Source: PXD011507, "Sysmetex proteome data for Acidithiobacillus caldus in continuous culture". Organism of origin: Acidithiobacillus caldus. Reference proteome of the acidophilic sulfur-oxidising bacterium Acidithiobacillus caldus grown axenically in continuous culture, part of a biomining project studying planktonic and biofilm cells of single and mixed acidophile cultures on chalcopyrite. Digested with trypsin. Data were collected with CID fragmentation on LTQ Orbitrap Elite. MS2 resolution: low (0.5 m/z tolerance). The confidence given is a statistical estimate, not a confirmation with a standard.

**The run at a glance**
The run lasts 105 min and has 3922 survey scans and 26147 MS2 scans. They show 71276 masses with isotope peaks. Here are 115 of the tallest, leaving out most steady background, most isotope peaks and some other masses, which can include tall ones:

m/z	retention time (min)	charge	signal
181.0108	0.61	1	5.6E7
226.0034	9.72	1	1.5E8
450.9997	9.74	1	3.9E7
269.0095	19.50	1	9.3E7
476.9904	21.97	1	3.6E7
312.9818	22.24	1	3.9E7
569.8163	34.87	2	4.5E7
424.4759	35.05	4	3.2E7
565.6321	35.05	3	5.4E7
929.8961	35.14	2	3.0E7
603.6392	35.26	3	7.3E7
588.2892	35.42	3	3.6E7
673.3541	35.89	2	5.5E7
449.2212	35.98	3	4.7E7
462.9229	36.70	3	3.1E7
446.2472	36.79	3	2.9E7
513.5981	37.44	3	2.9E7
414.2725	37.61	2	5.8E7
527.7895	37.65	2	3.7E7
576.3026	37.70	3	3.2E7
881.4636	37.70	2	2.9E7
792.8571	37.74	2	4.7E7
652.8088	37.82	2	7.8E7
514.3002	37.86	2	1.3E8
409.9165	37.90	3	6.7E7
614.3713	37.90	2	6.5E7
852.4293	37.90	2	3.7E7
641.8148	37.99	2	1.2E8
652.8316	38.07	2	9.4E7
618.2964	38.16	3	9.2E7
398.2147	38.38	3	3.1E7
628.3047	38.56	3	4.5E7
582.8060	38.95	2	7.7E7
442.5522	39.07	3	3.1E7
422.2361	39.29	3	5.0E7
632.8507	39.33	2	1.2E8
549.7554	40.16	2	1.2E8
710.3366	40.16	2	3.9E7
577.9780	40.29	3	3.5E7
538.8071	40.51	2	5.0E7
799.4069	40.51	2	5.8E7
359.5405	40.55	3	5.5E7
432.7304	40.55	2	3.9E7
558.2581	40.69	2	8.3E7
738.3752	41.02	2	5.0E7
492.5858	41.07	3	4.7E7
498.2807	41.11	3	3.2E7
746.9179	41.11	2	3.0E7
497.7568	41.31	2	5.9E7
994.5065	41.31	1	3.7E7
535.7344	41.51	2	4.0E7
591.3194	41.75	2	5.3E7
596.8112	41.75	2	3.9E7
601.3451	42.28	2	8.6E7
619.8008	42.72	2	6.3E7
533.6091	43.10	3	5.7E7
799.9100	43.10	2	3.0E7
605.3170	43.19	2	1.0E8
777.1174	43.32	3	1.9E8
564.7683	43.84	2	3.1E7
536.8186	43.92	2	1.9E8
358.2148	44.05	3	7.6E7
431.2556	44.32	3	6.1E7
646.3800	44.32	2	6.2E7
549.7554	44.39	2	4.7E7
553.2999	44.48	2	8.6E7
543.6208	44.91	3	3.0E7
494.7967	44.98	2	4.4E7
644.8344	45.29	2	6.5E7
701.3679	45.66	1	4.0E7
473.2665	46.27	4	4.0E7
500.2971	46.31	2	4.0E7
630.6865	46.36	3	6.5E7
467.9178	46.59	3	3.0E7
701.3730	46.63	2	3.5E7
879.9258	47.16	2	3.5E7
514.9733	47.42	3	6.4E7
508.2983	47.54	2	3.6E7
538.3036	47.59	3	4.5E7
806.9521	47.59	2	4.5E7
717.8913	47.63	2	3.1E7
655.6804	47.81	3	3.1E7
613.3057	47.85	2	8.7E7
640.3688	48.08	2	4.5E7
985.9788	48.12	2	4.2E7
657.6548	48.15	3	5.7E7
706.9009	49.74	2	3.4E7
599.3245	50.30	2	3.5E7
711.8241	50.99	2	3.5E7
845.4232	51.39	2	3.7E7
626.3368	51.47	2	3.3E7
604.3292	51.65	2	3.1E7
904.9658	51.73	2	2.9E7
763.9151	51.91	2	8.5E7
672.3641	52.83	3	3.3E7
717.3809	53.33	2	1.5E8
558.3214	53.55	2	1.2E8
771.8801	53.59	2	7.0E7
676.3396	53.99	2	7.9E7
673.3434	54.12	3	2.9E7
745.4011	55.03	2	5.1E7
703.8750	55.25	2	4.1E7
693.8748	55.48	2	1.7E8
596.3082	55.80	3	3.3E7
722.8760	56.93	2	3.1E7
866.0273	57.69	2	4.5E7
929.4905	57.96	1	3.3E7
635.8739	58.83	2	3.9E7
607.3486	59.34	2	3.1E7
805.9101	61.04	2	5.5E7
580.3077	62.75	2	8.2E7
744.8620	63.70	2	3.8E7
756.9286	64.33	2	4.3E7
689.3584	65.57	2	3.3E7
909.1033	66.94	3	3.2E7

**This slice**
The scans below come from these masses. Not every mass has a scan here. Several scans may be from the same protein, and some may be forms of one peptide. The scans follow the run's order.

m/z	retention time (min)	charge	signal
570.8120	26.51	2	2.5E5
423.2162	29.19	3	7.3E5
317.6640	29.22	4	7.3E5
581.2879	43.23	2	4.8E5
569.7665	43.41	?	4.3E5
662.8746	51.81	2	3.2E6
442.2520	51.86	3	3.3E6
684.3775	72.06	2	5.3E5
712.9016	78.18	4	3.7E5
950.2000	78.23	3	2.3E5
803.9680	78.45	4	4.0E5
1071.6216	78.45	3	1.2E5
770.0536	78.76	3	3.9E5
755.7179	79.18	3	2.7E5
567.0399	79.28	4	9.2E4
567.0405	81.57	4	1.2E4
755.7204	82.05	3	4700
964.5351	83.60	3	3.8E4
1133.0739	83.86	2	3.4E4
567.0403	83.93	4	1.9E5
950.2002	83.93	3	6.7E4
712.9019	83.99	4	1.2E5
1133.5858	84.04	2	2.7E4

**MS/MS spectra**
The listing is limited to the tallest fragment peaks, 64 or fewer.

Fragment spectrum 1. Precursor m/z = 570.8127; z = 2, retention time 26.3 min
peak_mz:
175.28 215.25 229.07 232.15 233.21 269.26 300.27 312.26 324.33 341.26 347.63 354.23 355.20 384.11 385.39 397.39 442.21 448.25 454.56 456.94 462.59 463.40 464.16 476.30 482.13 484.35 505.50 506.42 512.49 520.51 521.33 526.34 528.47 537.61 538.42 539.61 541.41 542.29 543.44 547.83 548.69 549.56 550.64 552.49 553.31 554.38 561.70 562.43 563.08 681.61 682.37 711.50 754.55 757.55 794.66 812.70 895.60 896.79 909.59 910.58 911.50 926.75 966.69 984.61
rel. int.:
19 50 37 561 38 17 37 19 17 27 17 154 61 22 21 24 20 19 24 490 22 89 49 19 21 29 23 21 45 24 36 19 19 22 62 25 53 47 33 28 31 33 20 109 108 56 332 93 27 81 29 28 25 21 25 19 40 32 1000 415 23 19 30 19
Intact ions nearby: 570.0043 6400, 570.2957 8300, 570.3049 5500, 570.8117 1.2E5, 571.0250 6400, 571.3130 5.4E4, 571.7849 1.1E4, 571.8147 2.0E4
Matched peaks:
232.15  y2
456.94  y9++
521.33  y10++
229.07  b2
300.27  b3
794.66  b8
909.59  b9
966.69  b10
215.25  y2-NH3
895.60  y9-NH3
552.49  b5-NH3
385.39  a4
541.41  a5
561.70  precursor-H2O++
910.58  b9 13C
Likeliest peptide: VEALRPGADGR
Assignment confidence: 0.65

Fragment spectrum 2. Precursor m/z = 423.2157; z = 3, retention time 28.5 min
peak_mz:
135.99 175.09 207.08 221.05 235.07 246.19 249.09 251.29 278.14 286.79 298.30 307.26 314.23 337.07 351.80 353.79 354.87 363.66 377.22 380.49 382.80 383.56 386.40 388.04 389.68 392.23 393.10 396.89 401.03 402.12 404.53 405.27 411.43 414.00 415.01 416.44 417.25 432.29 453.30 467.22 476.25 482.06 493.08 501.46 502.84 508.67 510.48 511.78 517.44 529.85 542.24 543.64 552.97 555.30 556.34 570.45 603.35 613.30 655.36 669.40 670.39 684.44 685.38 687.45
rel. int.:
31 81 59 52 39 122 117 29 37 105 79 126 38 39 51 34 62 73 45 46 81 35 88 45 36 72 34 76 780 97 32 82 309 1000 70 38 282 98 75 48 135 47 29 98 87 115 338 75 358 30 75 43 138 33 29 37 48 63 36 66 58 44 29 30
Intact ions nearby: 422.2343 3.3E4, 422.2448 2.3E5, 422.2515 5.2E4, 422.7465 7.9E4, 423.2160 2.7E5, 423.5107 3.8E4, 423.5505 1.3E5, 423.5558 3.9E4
Matched peaks:
175.09  y1
246.19  y2
476.25  y4
613.30  y5
307.26  y5++
363.66  y6++
432.29  y7++
510.48  y9++
386.40  y10+++
249.09  b2
405.27  b4
542.24  b5
655.36  b6
511.78  b9++
501.46  y9-H2O++
502.84  b9-H2O++
278.14  a3
417.25  precursor-H2O+++
Likeliest peptide: [Gln->pyro-Glu]-QHGVHIHTEAR
Assignment confidence: 0.99

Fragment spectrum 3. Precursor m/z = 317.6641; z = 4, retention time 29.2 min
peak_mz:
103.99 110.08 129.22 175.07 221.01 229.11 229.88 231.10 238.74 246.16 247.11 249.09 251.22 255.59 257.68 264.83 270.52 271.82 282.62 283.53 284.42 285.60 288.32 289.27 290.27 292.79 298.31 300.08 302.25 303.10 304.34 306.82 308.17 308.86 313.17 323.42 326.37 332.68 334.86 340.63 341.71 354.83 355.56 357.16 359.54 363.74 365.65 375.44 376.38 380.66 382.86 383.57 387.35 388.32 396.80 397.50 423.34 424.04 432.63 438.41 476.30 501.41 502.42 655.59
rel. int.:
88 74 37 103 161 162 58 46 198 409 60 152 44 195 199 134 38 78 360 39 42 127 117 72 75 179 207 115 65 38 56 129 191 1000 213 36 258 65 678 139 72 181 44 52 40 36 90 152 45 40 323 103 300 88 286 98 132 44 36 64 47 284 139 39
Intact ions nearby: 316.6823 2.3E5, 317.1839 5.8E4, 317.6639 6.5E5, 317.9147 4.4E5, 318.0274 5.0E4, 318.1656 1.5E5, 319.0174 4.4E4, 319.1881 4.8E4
Same neutral mass as scan 2, at another charge. Shared peaks include scan 2's b2, y1, y2, y4 and y6++.
Matched peaks:
175.07  y1
246.16  y2
476.30  y4
238.74  y4++
363.74  y6++
249.09  b2
271.82  b5++
396.80  b7++
229.11  y2-NH3
357.16  y3-H2O
221.01  a2
313.17  precursor-H2O++++
110.08  imm. H
Likeliest peptide: [Gln->pyro-Glu]-QHGVHIHTEAR
Assignment confidence: 0.99

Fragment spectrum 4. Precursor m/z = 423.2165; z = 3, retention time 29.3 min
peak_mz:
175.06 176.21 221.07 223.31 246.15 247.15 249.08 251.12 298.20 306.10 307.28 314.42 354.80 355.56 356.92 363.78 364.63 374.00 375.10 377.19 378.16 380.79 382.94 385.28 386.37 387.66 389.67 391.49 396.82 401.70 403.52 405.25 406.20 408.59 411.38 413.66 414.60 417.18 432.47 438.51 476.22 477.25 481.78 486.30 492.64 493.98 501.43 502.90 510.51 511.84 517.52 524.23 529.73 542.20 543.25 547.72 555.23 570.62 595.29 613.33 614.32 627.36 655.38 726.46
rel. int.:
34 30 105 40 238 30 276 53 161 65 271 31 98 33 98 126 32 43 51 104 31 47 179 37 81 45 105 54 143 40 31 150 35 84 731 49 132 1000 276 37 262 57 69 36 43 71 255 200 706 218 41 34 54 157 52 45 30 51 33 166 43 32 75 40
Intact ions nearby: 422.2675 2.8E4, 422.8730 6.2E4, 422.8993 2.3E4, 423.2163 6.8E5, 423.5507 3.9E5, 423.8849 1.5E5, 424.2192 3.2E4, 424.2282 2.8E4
Same neutral mass as scan 3, in a different charge state and at about the same time. Shared peaks include that scan's b2, b7++, y1, y2, y4 and y6++.
Matched peaks:
175.06  y1
246.15  y2
375.10  y3
476.22  y4
613.33  y5
307.28  y5++
726.46  y6
363.78  y6++
432.47  y7++
481.78  y8++
510.51  y9++
386.37  y10+++
249.08  b2
306.10  b3
405.25  b4
542.20  b5
655.38  b6
396.82  b7++
511.84  b9++
354.80  y6-H2O++
501.43  y9-H2O++
524.23  b5-H2O
502.90  b9-H2O++
221.07  a2
377.19  a4
417.18  precursor-H2O+++
406.20  b4 13C
477.25  y4 13C
543.25  b5 13C
614.32  y5 13C
Likeliest peptide: [Gln->pyro-Glu]-QHGVHIHTEAR
Assignment confidence: 0.99

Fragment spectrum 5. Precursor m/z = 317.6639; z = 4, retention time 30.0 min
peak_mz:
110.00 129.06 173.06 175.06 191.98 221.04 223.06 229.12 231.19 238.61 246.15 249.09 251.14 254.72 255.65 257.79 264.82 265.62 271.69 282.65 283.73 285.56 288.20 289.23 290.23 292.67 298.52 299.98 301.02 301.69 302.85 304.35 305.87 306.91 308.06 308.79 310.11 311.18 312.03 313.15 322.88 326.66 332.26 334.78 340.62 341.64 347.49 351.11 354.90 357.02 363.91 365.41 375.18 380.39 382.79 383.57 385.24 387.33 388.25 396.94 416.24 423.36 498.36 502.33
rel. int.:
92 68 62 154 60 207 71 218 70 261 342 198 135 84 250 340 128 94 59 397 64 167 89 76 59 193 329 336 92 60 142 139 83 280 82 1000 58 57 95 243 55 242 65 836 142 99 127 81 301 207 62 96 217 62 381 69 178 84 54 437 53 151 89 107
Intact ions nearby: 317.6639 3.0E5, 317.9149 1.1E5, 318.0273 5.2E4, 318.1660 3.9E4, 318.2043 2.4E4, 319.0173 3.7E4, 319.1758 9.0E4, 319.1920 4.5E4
Same precursor as scan 3. Shared peaks include scan 3's b2, b5++, b7++, y1, y2 and y6++.
Matched peaks:
175.06  y1
246.15  y2
375.18  y3
363.91  y6++
249.09  b2
271.69  b5++
396.94  b7++
221.04  a2
110.00  imm. H
Likeliest peptide: [Gln->pyro-Glu]-QHGVHIHTEAR
Assignment confidence: 0.99

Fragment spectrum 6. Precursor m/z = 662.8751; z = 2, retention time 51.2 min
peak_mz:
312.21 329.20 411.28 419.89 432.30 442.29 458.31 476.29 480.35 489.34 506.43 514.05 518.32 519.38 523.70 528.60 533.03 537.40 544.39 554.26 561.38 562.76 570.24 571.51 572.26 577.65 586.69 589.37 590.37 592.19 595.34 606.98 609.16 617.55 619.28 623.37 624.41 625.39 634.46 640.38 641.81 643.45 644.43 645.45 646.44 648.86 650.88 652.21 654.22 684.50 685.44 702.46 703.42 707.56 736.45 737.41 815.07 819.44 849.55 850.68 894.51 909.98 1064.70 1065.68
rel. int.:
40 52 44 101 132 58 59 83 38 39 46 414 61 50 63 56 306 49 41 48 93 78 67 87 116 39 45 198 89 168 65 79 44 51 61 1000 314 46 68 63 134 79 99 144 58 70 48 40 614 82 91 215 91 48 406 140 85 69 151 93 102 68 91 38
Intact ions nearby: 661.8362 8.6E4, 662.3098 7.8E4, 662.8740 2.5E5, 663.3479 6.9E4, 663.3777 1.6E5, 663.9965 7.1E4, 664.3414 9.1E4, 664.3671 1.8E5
Matched peaks:
312.21  y2
411.28  y3
623.37  y5
736.45  y6
849.55  y7
489.34  y8++
1064.70  y9
533.03  y9++
476.29  b4
589.37  b5
702.46  b6
458.31  b4-H2O
572.26  b5-NH3
684.50  b6-H2O
685.44  b6-NH3
561.38  a5
654.22  precursor-H2O++
590.37  b5 13C
624.41  y5 13C
703.42  b6 13C
737.41  y6 13C
850.68  y7 13C
1065.68  y9 13C
Likeliest peptide: LFSQIIPDVHR
Assignment confidence: 0.99

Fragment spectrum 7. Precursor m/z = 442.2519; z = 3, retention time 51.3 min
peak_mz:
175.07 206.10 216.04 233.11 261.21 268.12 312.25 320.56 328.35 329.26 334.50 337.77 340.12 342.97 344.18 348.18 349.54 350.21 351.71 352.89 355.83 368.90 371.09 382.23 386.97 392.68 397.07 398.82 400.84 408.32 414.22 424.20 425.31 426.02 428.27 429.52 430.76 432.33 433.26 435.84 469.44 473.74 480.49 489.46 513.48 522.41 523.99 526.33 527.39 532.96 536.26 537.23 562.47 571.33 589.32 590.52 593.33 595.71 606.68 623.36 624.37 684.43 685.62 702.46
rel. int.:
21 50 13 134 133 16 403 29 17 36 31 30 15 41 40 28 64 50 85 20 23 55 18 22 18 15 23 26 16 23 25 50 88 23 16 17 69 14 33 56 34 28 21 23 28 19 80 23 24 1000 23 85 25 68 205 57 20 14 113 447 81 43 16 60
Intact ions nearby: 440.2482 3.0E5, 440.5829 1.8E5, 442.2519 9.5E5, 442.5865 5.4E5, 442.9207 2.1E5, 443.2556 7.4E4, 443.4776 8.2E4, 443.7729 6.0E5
Same neutral mass as scan 6, at another charge and at about the same time. Shared peaks include that scan's b5, b6, y2, y5 and y9++.
Matched peaks:
175.07  y1
312.25  y2
526.33  y4
623.36  y5
425.31  y7++
532.96  y9++
606.68  y10++
261.21  b2
348.18  b3
589.32  b5
702.46  b6
351.71  b6++
571.33  b5-H2O
684.43  b6-H2O
233.11  a2
590.52  b5 13C
624.37  y5 13C
685.62  b6-H2O 13C
Likeliest peptide: LFSQIIPDVHR
Assignment confidence: 0.99

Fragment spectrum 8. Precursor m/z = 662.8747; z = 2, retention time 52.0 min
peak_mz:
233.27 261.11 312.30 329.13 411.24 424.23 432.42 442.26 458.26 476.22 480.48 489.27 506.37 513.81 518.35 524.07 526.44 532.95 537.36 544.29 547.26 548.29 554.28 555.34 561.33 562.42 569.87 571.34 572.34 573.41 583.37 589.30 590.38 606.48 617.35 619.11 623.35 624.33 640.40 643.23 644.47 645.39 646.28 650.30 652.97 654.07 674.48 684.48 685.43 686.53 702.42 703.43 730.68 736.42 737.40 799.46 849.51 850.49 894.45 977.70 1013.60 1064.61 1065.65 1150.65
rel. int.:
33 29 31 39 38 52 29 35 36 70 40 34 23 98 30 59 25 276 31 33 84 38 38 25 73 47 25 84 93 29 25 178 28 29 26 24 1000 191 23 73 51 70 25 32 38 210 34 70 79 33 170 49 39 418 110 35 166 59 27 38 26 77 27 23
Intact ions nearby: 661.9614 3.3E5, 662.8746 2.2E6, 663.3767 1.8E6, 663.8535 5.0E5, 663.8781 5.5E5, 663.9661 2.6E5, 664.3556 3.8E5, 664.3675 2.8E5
Same precursor as scan 6. Shared peaks include scan 6's b6, y3, y5, y6, y7, y8++, y9 and y9++.
Matched peaks:
411.24  y3
623.35  y5
736.42  y6
849.51  y7
977.70  y8
489.27  y8++
1064.61  y9
532.95  y9++
261.11  b2
476.22  b4
589.30  b5
702.42  b6
799.46  b7
1013.60  b9
1150.65  b10
458.26  b4-H2O
571.34  b5-H2O
572.34  b5-NH3
684.48  b6-H2O
685.43  b6-NH3
561.33  a5
674.48  a6
654.07  precursor-H2O++
573.41  b5-NH3 13C
590.38  b5 13C
624.33  y5 13C
686.53  b6-NH3 13C
703.43  b6 13C
737.40  y6 13C
850.49  y7 13C
1065.65  y9 13C
Likeliest peptide: LFSQIIPDVHR
Assignment confidence: 0.99

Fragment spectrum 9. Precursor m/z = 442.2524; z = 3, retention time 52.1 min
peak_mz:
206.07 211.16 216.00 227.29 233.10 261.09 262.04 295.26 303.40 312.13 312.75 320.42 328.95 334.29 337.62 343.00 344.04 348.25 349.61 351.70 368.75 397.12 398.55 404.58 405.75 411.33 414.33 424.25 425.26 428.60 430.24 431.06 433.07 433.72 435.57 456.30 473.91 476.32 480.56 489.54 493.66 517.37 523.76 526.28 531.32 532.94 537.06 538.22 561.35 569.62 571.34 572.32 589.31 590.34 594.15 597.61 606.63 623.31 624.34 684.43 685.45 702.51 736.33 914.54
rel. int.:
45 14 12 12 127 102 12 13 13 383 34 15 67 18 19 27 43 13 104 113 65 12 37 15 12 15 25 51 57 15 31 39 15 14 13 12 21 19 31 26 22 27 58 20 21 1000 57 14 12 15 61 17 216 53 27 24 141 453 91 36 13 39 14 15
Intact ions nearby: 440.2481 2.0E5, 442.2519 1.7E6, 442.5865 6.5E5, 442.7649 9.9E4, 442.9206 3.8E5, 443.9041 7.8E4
The same neutral mass as scan 6, at another charge. Recurring here: scan 6's b5, b6, y2, y5 and y9++.
Matched peaks:
312.13  y2
206.07  y3++
623.31  y5
368.75  y6++
425.26  y7++
532.94  y9++
606.63  y10++
261.09  b2
589.31  b5
702.51  b6
351.70  b6++
523.76  y9-H2O++
349.61  y9-H2O+++
571.34  b5-H2O
684.43  b6-H2O
233.10  a2
590.34  b5 13C
624.34  y5 13C
685.45  b6-H2O 13C
Likeliest peptide: LFSQIIPDVHR
Assignment confidence: 0.99

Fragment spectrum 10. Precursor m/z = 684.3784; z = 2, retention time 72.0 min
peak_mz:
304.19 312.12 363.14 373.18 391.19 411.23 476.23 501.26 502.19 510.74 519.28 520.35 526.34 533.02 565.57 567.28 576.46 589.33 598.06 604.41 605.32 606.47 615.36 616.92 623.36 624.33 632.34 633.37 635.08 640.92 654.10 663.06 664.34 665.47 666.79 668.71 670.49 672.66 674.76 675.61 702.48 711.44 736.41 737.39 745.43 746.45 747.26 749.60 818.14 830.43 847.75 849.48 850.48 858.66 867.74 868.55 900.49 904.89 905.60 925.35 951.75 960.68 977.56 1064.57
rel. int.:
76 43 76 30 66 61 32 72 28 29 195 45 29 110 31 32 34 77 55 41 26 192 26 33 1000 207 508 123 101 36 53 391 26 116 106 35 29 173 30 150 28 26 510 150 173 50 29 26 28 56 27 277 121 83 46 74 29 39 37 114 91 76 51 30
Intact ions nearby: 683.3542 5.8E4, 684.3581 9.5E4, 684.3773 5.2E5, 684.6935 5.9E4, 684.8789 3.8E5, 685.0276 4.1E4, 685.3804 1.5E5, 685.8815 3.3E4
Relative to scan 6, the neutral mass is about 43.01 Da heavier. Shared peaks include scan 6's y3, y5, y6, y7, y9 and y9++. Shifted by that mass: scan 6's b4 to 519.28, b5 to 632.34, b6 to 745.43.
Matched peaks:
411.23  y3
526.34  y4
623.36  y5
736.41  y6
849.48  y7
977.56  y8
1064.57  y9
533.02  y9++
606.47  y10++
304.19  b2
391.19  b3
519.28  b4
632.34  b5
745.43  b6
373.18  b3-H2O
501.26  b4-H2O
615.36  b5-NH3
363.14  a3
675.61  precursor-H2O++
520.35  b4 13C
624.33  y5 13C
633.37  b5 13C
737.39  y6 13C
746.45  b6 13C
850.48  y7 13C
Likeliest peptide: [Carbamyl]-LFSQIIPDVHR
Assignment confidence: 0.90

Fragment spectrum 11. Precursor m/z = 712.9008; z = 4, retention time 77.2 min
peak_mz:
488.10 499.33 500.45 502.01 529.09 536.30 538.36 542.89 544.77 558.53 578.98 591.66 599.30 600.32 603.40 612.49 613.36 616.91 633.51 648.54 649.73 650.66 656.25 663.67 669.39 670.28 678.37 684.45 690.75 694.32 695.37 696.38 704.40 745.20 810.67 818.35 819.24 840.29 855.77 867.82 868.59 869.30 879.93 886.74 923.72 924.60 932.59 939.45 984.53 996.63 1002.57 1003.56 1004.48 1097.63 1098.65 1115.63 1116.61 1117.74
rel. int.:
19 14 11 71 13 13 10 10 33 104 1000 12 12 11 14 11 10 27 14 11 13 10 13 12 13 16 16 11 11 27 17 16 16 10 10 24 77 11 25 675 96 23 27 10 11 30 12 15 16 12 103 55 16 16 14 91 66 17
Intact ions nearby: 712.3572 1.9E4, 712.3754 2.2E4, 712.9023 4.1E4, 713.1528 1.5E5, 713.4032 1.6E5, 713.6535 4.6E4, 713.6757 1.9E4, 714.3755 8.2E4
Matched peaks:
819.24  y15++
867.82  y16++
578.98  y16+++
818.35  y23+++
1002.57  b10
1115.63  b11
558.53  b11++
1003.56  b10 13C
1116.61  b11 13C
Likeliest peptide: LVLATGGENFIPPIPGTDLHGVFSIRK
Assignment confidence: 0.90

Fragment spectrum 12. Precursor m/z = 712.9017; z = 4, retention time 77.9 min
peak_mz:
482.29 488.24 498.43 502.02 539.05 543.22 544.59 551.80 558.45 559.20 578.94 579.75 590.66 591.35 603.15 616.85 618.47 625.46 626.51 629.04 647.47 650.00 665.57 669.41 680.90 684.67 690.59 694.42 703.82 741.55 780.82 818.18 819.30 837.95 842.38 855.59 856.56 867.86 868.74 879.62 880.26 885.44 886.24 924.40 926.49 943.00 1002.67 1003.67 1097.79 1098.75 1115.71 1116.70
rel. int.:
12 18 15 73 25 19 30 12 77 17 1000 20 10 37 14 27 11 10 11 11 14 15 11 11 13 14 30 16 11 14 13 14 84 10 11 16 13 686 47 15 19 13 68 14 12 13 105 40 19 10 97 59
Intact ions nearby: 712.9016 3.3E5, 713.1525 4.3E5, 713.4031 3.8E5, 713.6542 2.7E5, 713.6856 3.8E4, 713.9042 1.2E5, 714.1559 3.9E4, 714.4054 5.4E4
Same precursor as scan 11. Recurring here: scan 11's b10, b11, b11++, y15++, y16++ and y16+++.
Matched peaks:
819.30  y15++
867.86  y16++
578.94  y16+++
1002.67  b10
1115.71  b11
558.45  b11++
1003.67  b10 13C
1116.70  b11 13C
Likeliest peptide: LVLATGGENFIPPIPGTDLHGVFSIRK
Assignment confidence: 0.90

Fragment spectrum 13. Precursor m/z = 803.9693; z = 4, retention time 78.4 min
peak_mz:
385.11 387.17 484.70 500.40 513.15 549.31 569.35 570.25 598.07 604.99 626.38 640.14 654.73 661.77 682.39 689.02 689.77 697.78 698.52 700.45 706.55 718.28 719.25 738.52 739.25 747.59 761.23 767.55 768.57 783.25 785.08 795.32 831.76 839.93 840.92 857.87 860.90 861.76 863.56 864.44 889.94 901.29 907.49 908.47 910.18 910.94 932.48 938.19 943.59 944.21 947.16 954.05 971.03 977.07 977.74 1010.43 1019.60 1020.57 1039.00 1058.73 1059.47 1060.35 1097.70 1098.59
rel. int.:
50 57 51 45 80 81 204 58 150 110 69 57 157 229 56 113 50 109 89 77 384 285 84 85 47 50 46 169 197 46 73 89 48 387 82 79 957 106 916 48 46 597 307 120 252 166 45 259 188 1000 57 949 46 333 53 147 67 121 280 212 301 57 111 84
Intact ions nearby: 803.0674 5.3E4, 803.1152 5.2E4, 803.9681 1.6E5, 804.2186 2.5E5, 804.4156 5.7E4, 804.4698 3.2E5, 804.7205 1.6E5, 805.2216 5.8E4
Matched peaks:
569.35  y11++
604.99  y12++
767.55  y15++
860.90  y17++
910.18  y18++
954.05  y19++
1010.43  y20++
1058.73  y21++
706.55  y21+++
863.56  y25+++
977.07  y28+++
385.11  b4
626.38  b6
1097.70  b10
549.31  b10++
598.07  b11++
697.78  b13++
747.59  b14++
889.94  b17++
513.15  b5 or y10++
795.32  b8-NH3 or y23-H2O+++
839.93  y24+++ or b16++
901.29  y26+++ or y18-H2O++
1039.00  b20++ or y30+++
1098.59  b10 13C
Likeliest peptide: VGEVQIADREPLSVDAVLIAIGVRPNVALAK
Assignment confidence: 0.99

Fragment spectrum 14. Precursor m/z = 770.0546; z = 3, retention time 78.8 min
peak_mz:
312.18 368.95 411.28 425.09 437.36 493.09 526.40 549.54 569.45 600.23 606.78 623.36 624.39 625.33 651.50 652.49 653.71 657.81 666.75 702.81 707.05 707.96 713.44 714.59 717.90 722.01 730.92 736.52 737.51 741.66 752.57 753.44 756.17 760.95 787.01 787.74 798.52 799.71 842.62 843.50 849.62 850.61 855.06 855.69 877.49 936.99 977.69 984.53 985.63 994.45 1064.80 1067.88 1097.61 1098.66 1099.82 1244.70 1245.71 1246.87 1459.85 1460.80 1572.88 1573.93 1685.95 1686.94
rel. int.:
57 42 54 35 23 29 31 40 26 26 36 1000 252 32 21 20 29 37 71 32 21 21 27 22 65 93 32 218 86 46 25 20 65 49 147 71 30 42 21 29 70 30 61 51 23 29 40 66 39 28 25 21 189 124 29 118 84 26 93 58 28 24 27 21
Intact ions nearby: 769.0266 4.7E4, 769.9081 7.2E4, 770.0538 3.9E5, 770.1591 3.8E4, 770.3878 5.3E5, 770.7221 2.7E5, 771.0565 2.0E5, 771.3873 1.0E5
Compared with scan 10, the neutral mass is about 940.40 Da heavier. Shared peaks include scan 10's y3, y4, y5, y6, y7, y8 and y9. Moved by the same mass: that scan's b2 to 1244.70 (b9 here), b4 to 1459.85 (b11 here), b5 to 1572.88 (b12 here), b6 to 1685.95 (b13 here).
Matched peaks:
411.28  y3
526.40  y4
623.36  y5
736.52  y6
368.95  y6++
849.62  y7
977.69  y8
1064.80  y9
798.52  y13++
855.06  y14++
437.36  b3
600.23  b4
713.44  b5
984.53  b7
1097.61  b8
549.54  b8++
1244.70  b9
1459.85  b11
1572.88  b12
787.01  b12++
1685.95  b13
843.50  b13++
624.39  y5 13C
737.51  y6 13C
850.61  y7 13C
985.63  b7 13C
1098.66  b8 13C
1245.71  b9 13C
1460.80  b11 13C
1573.93  b12 13C
1686.94  b13 13C
Likeliest peptide: [Carbamyl]-DYDYLDRLFSQIIPDVHR
Assignment confidence: 0.85

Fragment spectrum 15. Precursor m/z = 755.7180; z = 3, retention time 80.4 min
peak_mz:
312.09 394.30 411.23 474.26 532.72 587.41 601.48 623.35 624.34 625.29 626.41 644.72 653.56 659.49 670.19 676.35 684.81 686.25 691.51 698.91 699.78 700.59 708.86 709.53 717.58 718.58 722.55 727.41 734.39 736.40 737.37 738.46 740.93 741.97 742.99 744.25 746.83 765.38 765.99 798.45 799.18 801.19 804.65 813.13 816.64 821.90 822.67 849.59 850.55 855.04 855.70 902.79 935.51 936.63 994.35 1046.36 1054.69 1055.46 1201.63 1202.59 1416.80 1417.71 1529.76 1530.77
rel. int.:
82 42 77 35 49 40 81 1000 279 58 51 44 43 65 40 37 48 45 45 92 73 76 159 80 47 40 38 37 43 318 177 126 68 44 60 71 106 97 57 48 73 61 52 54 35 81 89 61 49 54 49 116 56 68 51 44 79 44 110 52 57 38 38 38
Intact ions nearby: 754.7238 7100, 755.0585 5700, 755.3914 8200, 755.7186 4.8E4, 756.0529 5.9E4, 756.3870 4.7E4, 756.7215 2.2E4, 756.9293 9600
Relative to scan 14, this peptide measures about 43.01 Da lighter. The peaks in common include scan 14's y3, y5, y6, y7, y13++ and y14++. Moved by the same mass, divided by the ion's charge: scan 14's b5 to 670.19, b9 to 1201.63, b12 to 1529.76, b12++ to 765.38, b13++ to 821.90.
Matched peaks:
312.09  y2
411.23  y3
623.35  y5
736.40  y6
849.59  y7
740.93  y12++
798.45  y13++
855.04  y14++
936.63  y15++
670.19  b5
1201.63  b9
601.48  b9++
644.72  b10++
708.86  b11++
1529.76  b12
765.38  b12++
821.90  b13++
624.34  y5 13C
737.37  y6 13C
1202.59  b9 13C
1530.77  b12 13C
Likeliest peptide: DYDYLDRLFSQIIPDVHR
Assignment confidence: 0.99

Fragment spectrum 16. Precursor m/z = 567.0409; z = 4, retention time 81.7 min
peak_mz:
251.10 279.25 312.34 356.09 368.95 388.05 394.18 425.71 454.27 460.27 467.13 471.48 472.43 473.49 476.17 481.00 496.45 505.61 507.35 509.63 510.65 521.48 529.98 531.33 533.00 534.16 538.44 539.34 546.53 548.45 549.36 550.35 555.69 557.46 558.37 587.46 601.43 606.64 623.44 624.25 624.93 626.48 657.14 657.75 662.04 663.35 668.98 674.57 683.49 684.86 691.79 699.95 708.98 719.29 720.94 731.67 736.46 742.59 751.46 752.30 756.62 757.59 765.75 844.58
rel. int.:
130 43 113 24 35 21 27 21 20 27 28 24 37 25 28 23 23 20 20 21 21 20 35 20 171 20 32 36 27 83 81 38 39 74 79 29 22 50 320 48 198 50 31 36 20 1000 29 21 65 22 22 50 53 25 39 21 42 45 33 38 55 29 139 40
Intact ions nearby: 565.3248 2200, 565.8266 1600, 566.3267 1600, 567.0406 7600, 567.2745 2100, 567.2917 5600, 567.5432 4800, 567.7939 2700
Same neutral mass as scan 15, at another charge. Recurring here: scan 15's b9++, b11++, b12++, y2, y5 and y6.
Matched peaks:
312.34  y2
623.44  y5
736.46  y6
624.93  y15+++
279.25  b2
394.18  b3
601.43  b9++
708.98  b11++
765.75  b12++
539.34  b4-H2O
251.10  a2
533.00  y9++ or y13+++
663.35  y11++ or y16+++
624.25  y5 13C
Likeliest peptide: DYDYLDRLFSQIIPDVHR
Assignment confidence: 0.99

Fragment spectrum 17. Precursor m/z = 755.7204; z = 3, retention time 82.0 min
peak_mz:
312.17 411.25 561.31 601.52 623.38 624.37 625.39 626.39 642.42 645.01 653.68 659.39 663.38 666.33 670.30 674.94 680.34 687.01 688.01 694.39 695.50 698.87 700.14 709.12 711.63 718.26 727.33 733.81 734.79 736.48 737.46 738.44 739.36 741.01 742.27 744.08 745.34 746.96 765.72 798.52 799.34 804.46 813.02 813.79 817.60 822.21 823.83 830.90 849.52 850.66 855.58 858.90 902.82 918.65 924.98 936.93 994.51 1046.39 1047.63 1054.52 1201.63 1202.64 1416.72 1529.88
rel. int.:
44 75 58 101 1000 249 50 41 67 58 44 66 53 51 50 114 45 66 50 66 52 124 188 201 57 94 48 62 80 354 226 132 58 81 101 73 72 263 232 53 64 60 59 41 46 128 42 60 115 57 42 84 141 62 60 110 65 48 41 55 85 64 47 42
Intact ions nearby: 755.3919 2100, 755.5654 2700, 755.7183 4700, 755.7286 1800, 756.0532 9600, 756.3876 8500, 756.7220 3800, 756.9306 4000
The same neutral mass as scan 16, at another charge and at about the same time. Shared peaks include that scan's b9++, b11++, b12++, y2, y5 and y6.
Matched peaks:
312.17  y2
411.25  y3
623.38  y5
736.48  y6
849.52  y7
741.01  y12++
798.52  y13++
936.93  y15++
670.30  b5
1054.52  b8
1201.63  b9
601.52  b9++
645.01  b10++
1416.72  b11
709.12  b11++
1529.88  b12
765.72  b12++
822.21  b13++
700.14  b11-H2O++
813.02  b13-H2O++
624.37  y5 13C
850.66  y7 13C
1202.64  b9 13C
Likeliest peptide: DYDYLDRLFSQIIPDVHR
Assignment confidence: 0.99

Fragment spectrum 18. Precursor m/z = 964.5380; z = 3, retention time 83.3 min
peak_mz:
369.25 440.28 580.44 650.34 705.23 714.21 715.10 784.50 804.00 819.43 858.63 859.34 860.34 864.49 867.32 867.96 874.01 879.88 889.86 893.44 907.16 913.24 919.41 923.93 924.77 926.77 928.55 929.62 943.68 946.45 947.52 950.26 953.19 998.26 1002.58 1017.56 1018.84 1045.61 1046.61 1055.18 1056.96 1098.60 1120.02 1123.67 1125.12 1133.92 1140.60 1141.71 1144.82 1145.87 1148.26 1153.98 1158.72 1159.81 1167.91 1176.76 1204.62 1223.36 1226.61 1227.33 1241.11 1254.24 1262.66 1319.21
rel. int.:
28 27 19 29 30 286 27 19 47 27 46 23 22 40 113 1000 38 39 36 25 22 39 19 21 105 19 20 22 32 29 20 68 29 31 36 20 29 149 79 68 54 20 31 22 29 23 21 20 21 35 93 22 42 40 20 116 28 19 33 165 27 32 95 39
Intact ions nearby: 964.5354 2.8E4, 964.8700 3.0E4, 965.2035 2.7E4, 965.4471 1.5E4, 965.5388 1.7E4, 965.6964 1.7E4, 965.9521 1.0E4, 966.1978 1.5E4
Matched peaks:
650.34  y5
943.68  y8
714.21  y13++
867.96  y16++
1262.66  y24++
369.25  b3
440.28  b4
784.50  b8
1045.61  b10
1158.72  b11
1046.61  b10 13C
Likeliest peptide: [Carbamyl]-LVLATGGENFIPPIPGTDLHGVFSIRK
Assignment confidence: 0.40

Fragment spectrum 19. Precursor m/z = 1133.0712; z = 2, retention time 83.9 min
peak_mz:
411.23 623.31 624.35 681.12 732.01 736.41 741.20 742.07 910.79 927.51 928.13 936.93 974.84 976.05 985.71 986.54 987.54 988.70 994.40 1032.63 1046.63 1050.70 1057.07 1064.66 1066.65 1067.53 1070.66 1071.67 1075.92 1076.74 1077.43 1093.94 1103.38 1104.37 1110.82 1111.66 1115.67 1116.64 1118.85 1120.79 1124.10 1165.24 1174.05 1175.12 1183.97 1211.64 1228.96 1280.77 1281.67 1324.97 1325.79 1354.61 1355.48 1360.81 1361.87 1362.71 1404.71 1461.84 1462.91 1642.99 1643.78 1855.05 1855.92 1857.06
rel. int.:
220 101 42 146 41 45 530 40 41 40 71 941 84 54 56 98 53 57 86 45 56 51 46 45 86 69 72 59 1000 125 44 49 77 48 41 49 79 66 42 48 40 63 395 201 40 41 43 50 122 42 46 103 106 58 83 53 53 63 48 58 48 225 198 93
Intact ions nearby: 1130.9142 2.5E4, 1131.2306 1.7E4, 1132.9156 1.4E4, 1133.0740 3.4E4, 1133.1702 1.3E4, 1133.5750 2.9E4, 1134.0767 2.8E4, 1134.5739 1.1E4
Same neutral mass as scan 15, in a different charge state, but 4 min later. Recurring here: scan 15's y3, y5, y6, y12++ and y15++.
Matched peaks:
411.23  y3
623.31  y5
736.41  y6
1064.66  y9
1211.64  y10
741.20  y12++
936.93  y15++
994.40  y16++
1075.92  y17++
1642.99  b13
1046.63  y9-H2O
1066.65  y17-H2O++
1855.05  b15 or y15-NH3
1124.10  precursor-H2O++
624.35  y5 13C
Likeliest peptide: DYDYLDRLFSQIIPDVHR
Assignment confidence: 0.99

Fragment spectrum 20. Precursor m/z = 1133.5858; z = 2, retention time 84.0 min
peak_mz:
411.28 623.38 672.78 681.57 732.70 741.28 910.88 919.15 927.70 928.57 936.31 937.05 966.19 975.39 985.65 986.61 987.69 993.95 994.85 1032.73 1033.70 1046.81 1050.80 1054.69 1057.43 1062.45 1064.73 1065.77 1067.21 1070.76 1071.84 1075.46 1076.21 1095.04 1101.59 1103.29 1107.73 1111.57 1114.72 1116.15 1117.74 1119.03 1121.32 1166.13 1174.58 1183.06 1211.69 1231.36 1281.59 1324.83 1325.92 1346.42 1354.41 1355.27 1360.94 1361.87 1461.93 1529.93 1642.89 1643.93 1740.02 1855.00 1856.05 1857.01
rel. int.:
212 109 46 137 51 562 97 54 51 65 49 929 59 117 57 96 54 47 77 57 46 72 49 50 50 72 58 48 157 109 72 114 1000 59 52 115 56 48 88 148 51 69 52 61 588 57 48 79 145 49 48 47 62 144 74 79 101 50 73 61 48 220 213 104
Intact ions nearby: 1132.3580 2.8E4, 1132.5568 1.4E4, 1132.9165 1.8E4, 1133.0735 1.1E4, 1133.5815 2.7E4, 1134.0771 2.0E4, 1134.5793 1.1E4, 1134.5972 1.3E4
Matched peaks:
411.28  y3
623.38  y5
1064.73  y9
1211.69  y10
1324.83  y11
741.28  y12++
1075.46  y17++
1054.69  b8
1529.93  b12
1642.89  b13
1740.02  b14
1855.00  b15
1065.77  y9 13C
1325.92  y11 13C
1643.93  b13 13C
1856.05  b15 13C
Likeliest peptide: DYDYLDRLFSQIIPDVHR picked at isotope +1
Assignment confidence: 0.90

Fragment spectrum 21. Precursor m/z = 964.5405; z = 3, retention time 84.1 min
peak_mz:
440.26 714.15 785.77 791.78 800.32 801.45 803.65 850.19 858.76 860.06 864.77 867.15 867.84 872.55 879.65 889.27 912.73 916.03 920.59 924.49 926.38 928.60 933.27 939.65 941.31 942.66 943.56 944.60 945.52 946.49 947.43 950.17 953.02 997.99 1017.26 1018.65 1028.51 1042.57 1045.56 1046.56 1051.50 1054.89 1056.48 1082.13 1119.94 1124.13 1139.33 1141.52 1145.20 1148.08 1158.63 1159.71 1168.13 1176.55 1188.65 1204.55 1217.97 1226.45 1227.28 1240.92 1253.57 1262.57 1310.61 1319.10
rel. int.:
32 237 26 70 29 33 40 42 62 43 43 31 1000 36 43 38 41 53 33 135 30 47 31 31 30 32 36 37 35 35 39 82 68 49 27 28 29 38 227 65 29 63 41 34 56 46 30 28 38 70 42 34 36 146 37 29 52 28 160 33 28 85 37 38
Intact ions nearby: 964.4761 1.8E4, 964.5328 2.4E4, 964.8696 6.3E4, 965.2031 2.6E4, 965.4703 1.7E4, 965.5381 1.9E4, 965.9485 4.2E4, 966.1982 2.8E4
Matched peaks:
943.56  y8
714.15  y13++
867.84  y16++
924.49  y17++
1176.55  y22++
1262.57  y24++
440.26  b4
1045.56  b10
1158.63  b11
1028.51  b10-NH3
1046.56  b10 13C
1159.71  b11 13C
Likeliest peptide: [Carbamyl]-LVLATGGENFIPPIPGTDLHGVFSIRK
Assignment confidence: 0.35

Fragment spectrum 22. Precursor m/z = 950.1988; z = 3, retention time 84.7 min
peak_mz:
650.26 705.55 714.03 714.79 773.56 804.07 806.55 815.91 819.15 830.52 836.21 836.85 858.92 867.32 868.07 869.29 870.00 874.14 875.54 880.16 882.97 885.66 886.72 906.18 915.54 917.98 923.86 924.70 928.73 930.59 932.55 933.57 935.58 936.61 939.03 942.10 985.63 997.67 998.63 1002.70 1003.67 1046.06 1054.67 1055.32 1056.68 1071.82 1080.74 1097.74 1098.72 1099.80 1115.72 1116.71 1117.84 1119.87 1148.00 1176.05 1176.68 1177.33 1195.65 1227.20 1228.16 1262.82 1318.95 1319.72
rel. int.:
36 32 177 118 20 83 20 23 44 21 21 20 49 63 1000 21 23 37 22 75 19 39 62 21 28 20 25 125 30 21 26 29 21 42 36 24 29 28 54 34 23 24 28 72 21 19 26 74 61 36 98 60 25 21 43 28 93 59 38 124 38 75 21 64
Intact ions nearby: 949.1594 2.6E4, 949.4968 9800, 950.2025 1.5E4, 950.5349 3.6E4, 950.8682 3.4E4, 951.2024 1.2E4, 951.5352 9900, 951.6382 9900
Matched peaks:
806.55  y7
1056.68  y9
714.03  y13++
1115.72  b11
1116.71  b11 13C
Likeliest peptide: LVLATGGENFIPPIPGTDLHGVFSIRK
Assignment confidence: 0.90

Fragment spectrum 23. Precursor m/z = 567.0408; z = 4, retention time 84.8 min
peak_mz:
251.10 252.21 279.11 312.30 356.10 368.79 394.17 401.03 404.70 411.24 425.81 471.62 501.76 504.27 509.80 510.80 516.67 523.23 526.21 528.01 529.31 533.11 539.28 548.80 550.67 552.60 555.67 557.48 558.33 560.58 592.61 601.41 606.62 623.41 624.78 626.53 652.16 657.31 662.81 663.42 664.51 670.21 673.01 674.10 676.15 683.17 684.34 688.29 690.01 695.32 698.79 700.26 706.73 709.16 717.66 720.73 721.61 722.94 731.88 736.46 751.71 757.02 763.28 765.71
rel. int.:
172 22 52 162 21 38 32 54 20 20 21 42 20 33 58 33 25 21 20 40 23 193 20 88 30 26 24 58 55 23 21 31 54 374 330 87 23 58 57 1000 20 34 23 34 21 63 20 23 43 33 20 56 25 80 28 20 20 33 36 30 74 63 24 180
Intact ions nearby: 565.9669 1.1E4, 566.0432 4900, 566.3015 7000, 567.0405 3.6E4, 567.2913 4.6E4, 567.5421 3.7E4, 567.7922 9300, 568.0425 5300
The same precursor as scan 16, but 3 min later. The peaks in common include scan 16's b2, b3, b12++, y2, y5, y6 and y15+++.
Matched peaks:
312.30  y2
411.24  y3
623.41  y5
736.46  y6
533.11  y9++
624.78  y15+++
279.11  b2
394.17  b3
765.71  b12++
251.10  a2
Likeliest peptide: DYDYLDRLFSQIIPDVHR
Assignment confidence: 0.99

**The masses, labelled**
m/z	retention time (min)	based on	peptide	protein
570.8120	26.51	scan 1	VEALRPGADGR (uncertain)	Pyridine nucleotide-disulfide oxidoreductase (A0A1E7YSF5), if the peptide is right
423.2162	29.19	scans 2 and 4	[Gln->pyro-Glu]-QHGVHIHTEAR	Pyridine nucleotide-disulfide oxidoreductase (A0A1E7YSF5)
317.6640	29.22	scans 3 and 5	[Gln->pyro-Glu]-QHGVHIHTEAR	Pyridine nucleotide-disulfide oxidoreductase (A0A1E7YSF5)
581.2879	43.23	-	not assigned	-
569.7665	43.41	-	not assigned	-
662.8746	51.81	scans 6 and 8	LFSQIIPDVHR	Pyridine nucleotide-disulfide oxidoreductase (A0A1E7YSF5)
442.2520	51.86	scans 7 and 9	LFSQIIPDVHR	Pyridine nucleotide-disulfide oxidoreductase (A0A1E7YSF5)
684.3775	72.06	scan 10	[Carbamyl]-LFSQIIPDVHR	Pyridine nucleotide-disulfide oxidoreductase (A0A1E7YSF5)
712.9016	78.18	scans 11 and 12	LVLATGGENFIPPIPGTDLHGVFSIRK	Pyridine nucleotide-disulfide oxidoreductase (A0A1E7YSF5)
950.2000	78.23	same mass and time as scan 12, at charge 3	LVLATGGENFIPPIPGTDLHGVFSIRK	Pyridine nucleotide-disulfide oxidoreductase (A0A1E7YSF5)
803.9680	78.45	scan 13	VGEVQIADREPLSVDAVLIAIGVRPNVALAK	Pyridine nucleotide-disulfide oxidoreductase (A0A1E7YSF5)
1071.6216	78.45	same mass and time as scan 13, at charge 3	VGEVQIADREPLSVDAVLIAIGVRPNVALAK	Pyridine nucleotide-disulfide oxidoreductase (A0A1E7YSF5)
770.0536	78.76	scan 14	[Carbamyl]-DYDYLDRLFSQIIPDVHR	Pyridine nucleotide-disulfide oxidoreductase (A0A1E7YSF5)
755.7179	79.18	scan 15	DYDYLDRLFSQIIPDVHR	Pyridine nucleotide-disulfide oxidoreductase (A0A1E7YSF5)
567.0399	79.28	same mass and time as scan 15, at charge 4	DYDYLDRLFSQIIPDVHR	Pyridine nucleotide-disulfide oxidoreductase (A0A1E7YSF5)
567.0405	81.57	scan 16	DYDYLDRLFSQIIPDVHR	Pyridine nucleotide-disulfide oxidoreductase (A0A1E7YSF5)
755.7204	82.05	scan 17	DYDYLDRLFSQIIPDVHR	Pyridine nucleotide-disulfide oxidoreductase (A0A1E7YSF5)
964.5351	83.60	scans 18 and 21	[Carbamyl]-LVLATGGENFIPPIPGTDLHGVFSIRK (only a guess)	Pyridine nucleotide-disulfide oxidoreductase (A0A1E7YSF5), if the peptide is right
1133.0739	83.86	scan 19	DYDYLDRLFSQIIPDVHR	Pyridine nucleotide-disulfide oxidoreductase (A0A1E7YSF5)
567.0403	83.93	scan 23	DYDYLDRLFSQIIPDVHR	Pyridine nucleotide-disulfide oxidoreductase (A0A1E7YSF5)
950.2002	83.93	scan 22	LVLATGGENFIPPIPGTDLHGVFSIRK	Pyridine nucleotide-disulfide oxidoreductase (A0A1E7YSF5)
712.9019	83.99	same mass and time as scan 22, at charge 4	LVLATGGENFIPPIPGTDLHGVFSIRK	Pyridine nucleotide-disulfide oxidoreductase (A0A1E7YSF5)
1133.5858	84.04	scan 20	DYDYLDRLFSQIIPDVHR picked at isotope +1	Pyridine nucleotide-disulfide oxidoreductase (A0A1E7YSF5)

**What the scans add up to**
- Scans 2, 3, 4, 5, 6, 7, 8, 9, 10, 11, 12, 13, 14, 15, 16, 17, 19, 20, 22 and 23: 5 peptides of Pyridine nucleotide-disulfide oxidoreductase (BAE30_14305, A0A1E7YSF5). These scans cover residues 103-147, 199-209 and 222-252 of its 467 residues. Scans 1, 18 and 21 may belong here too.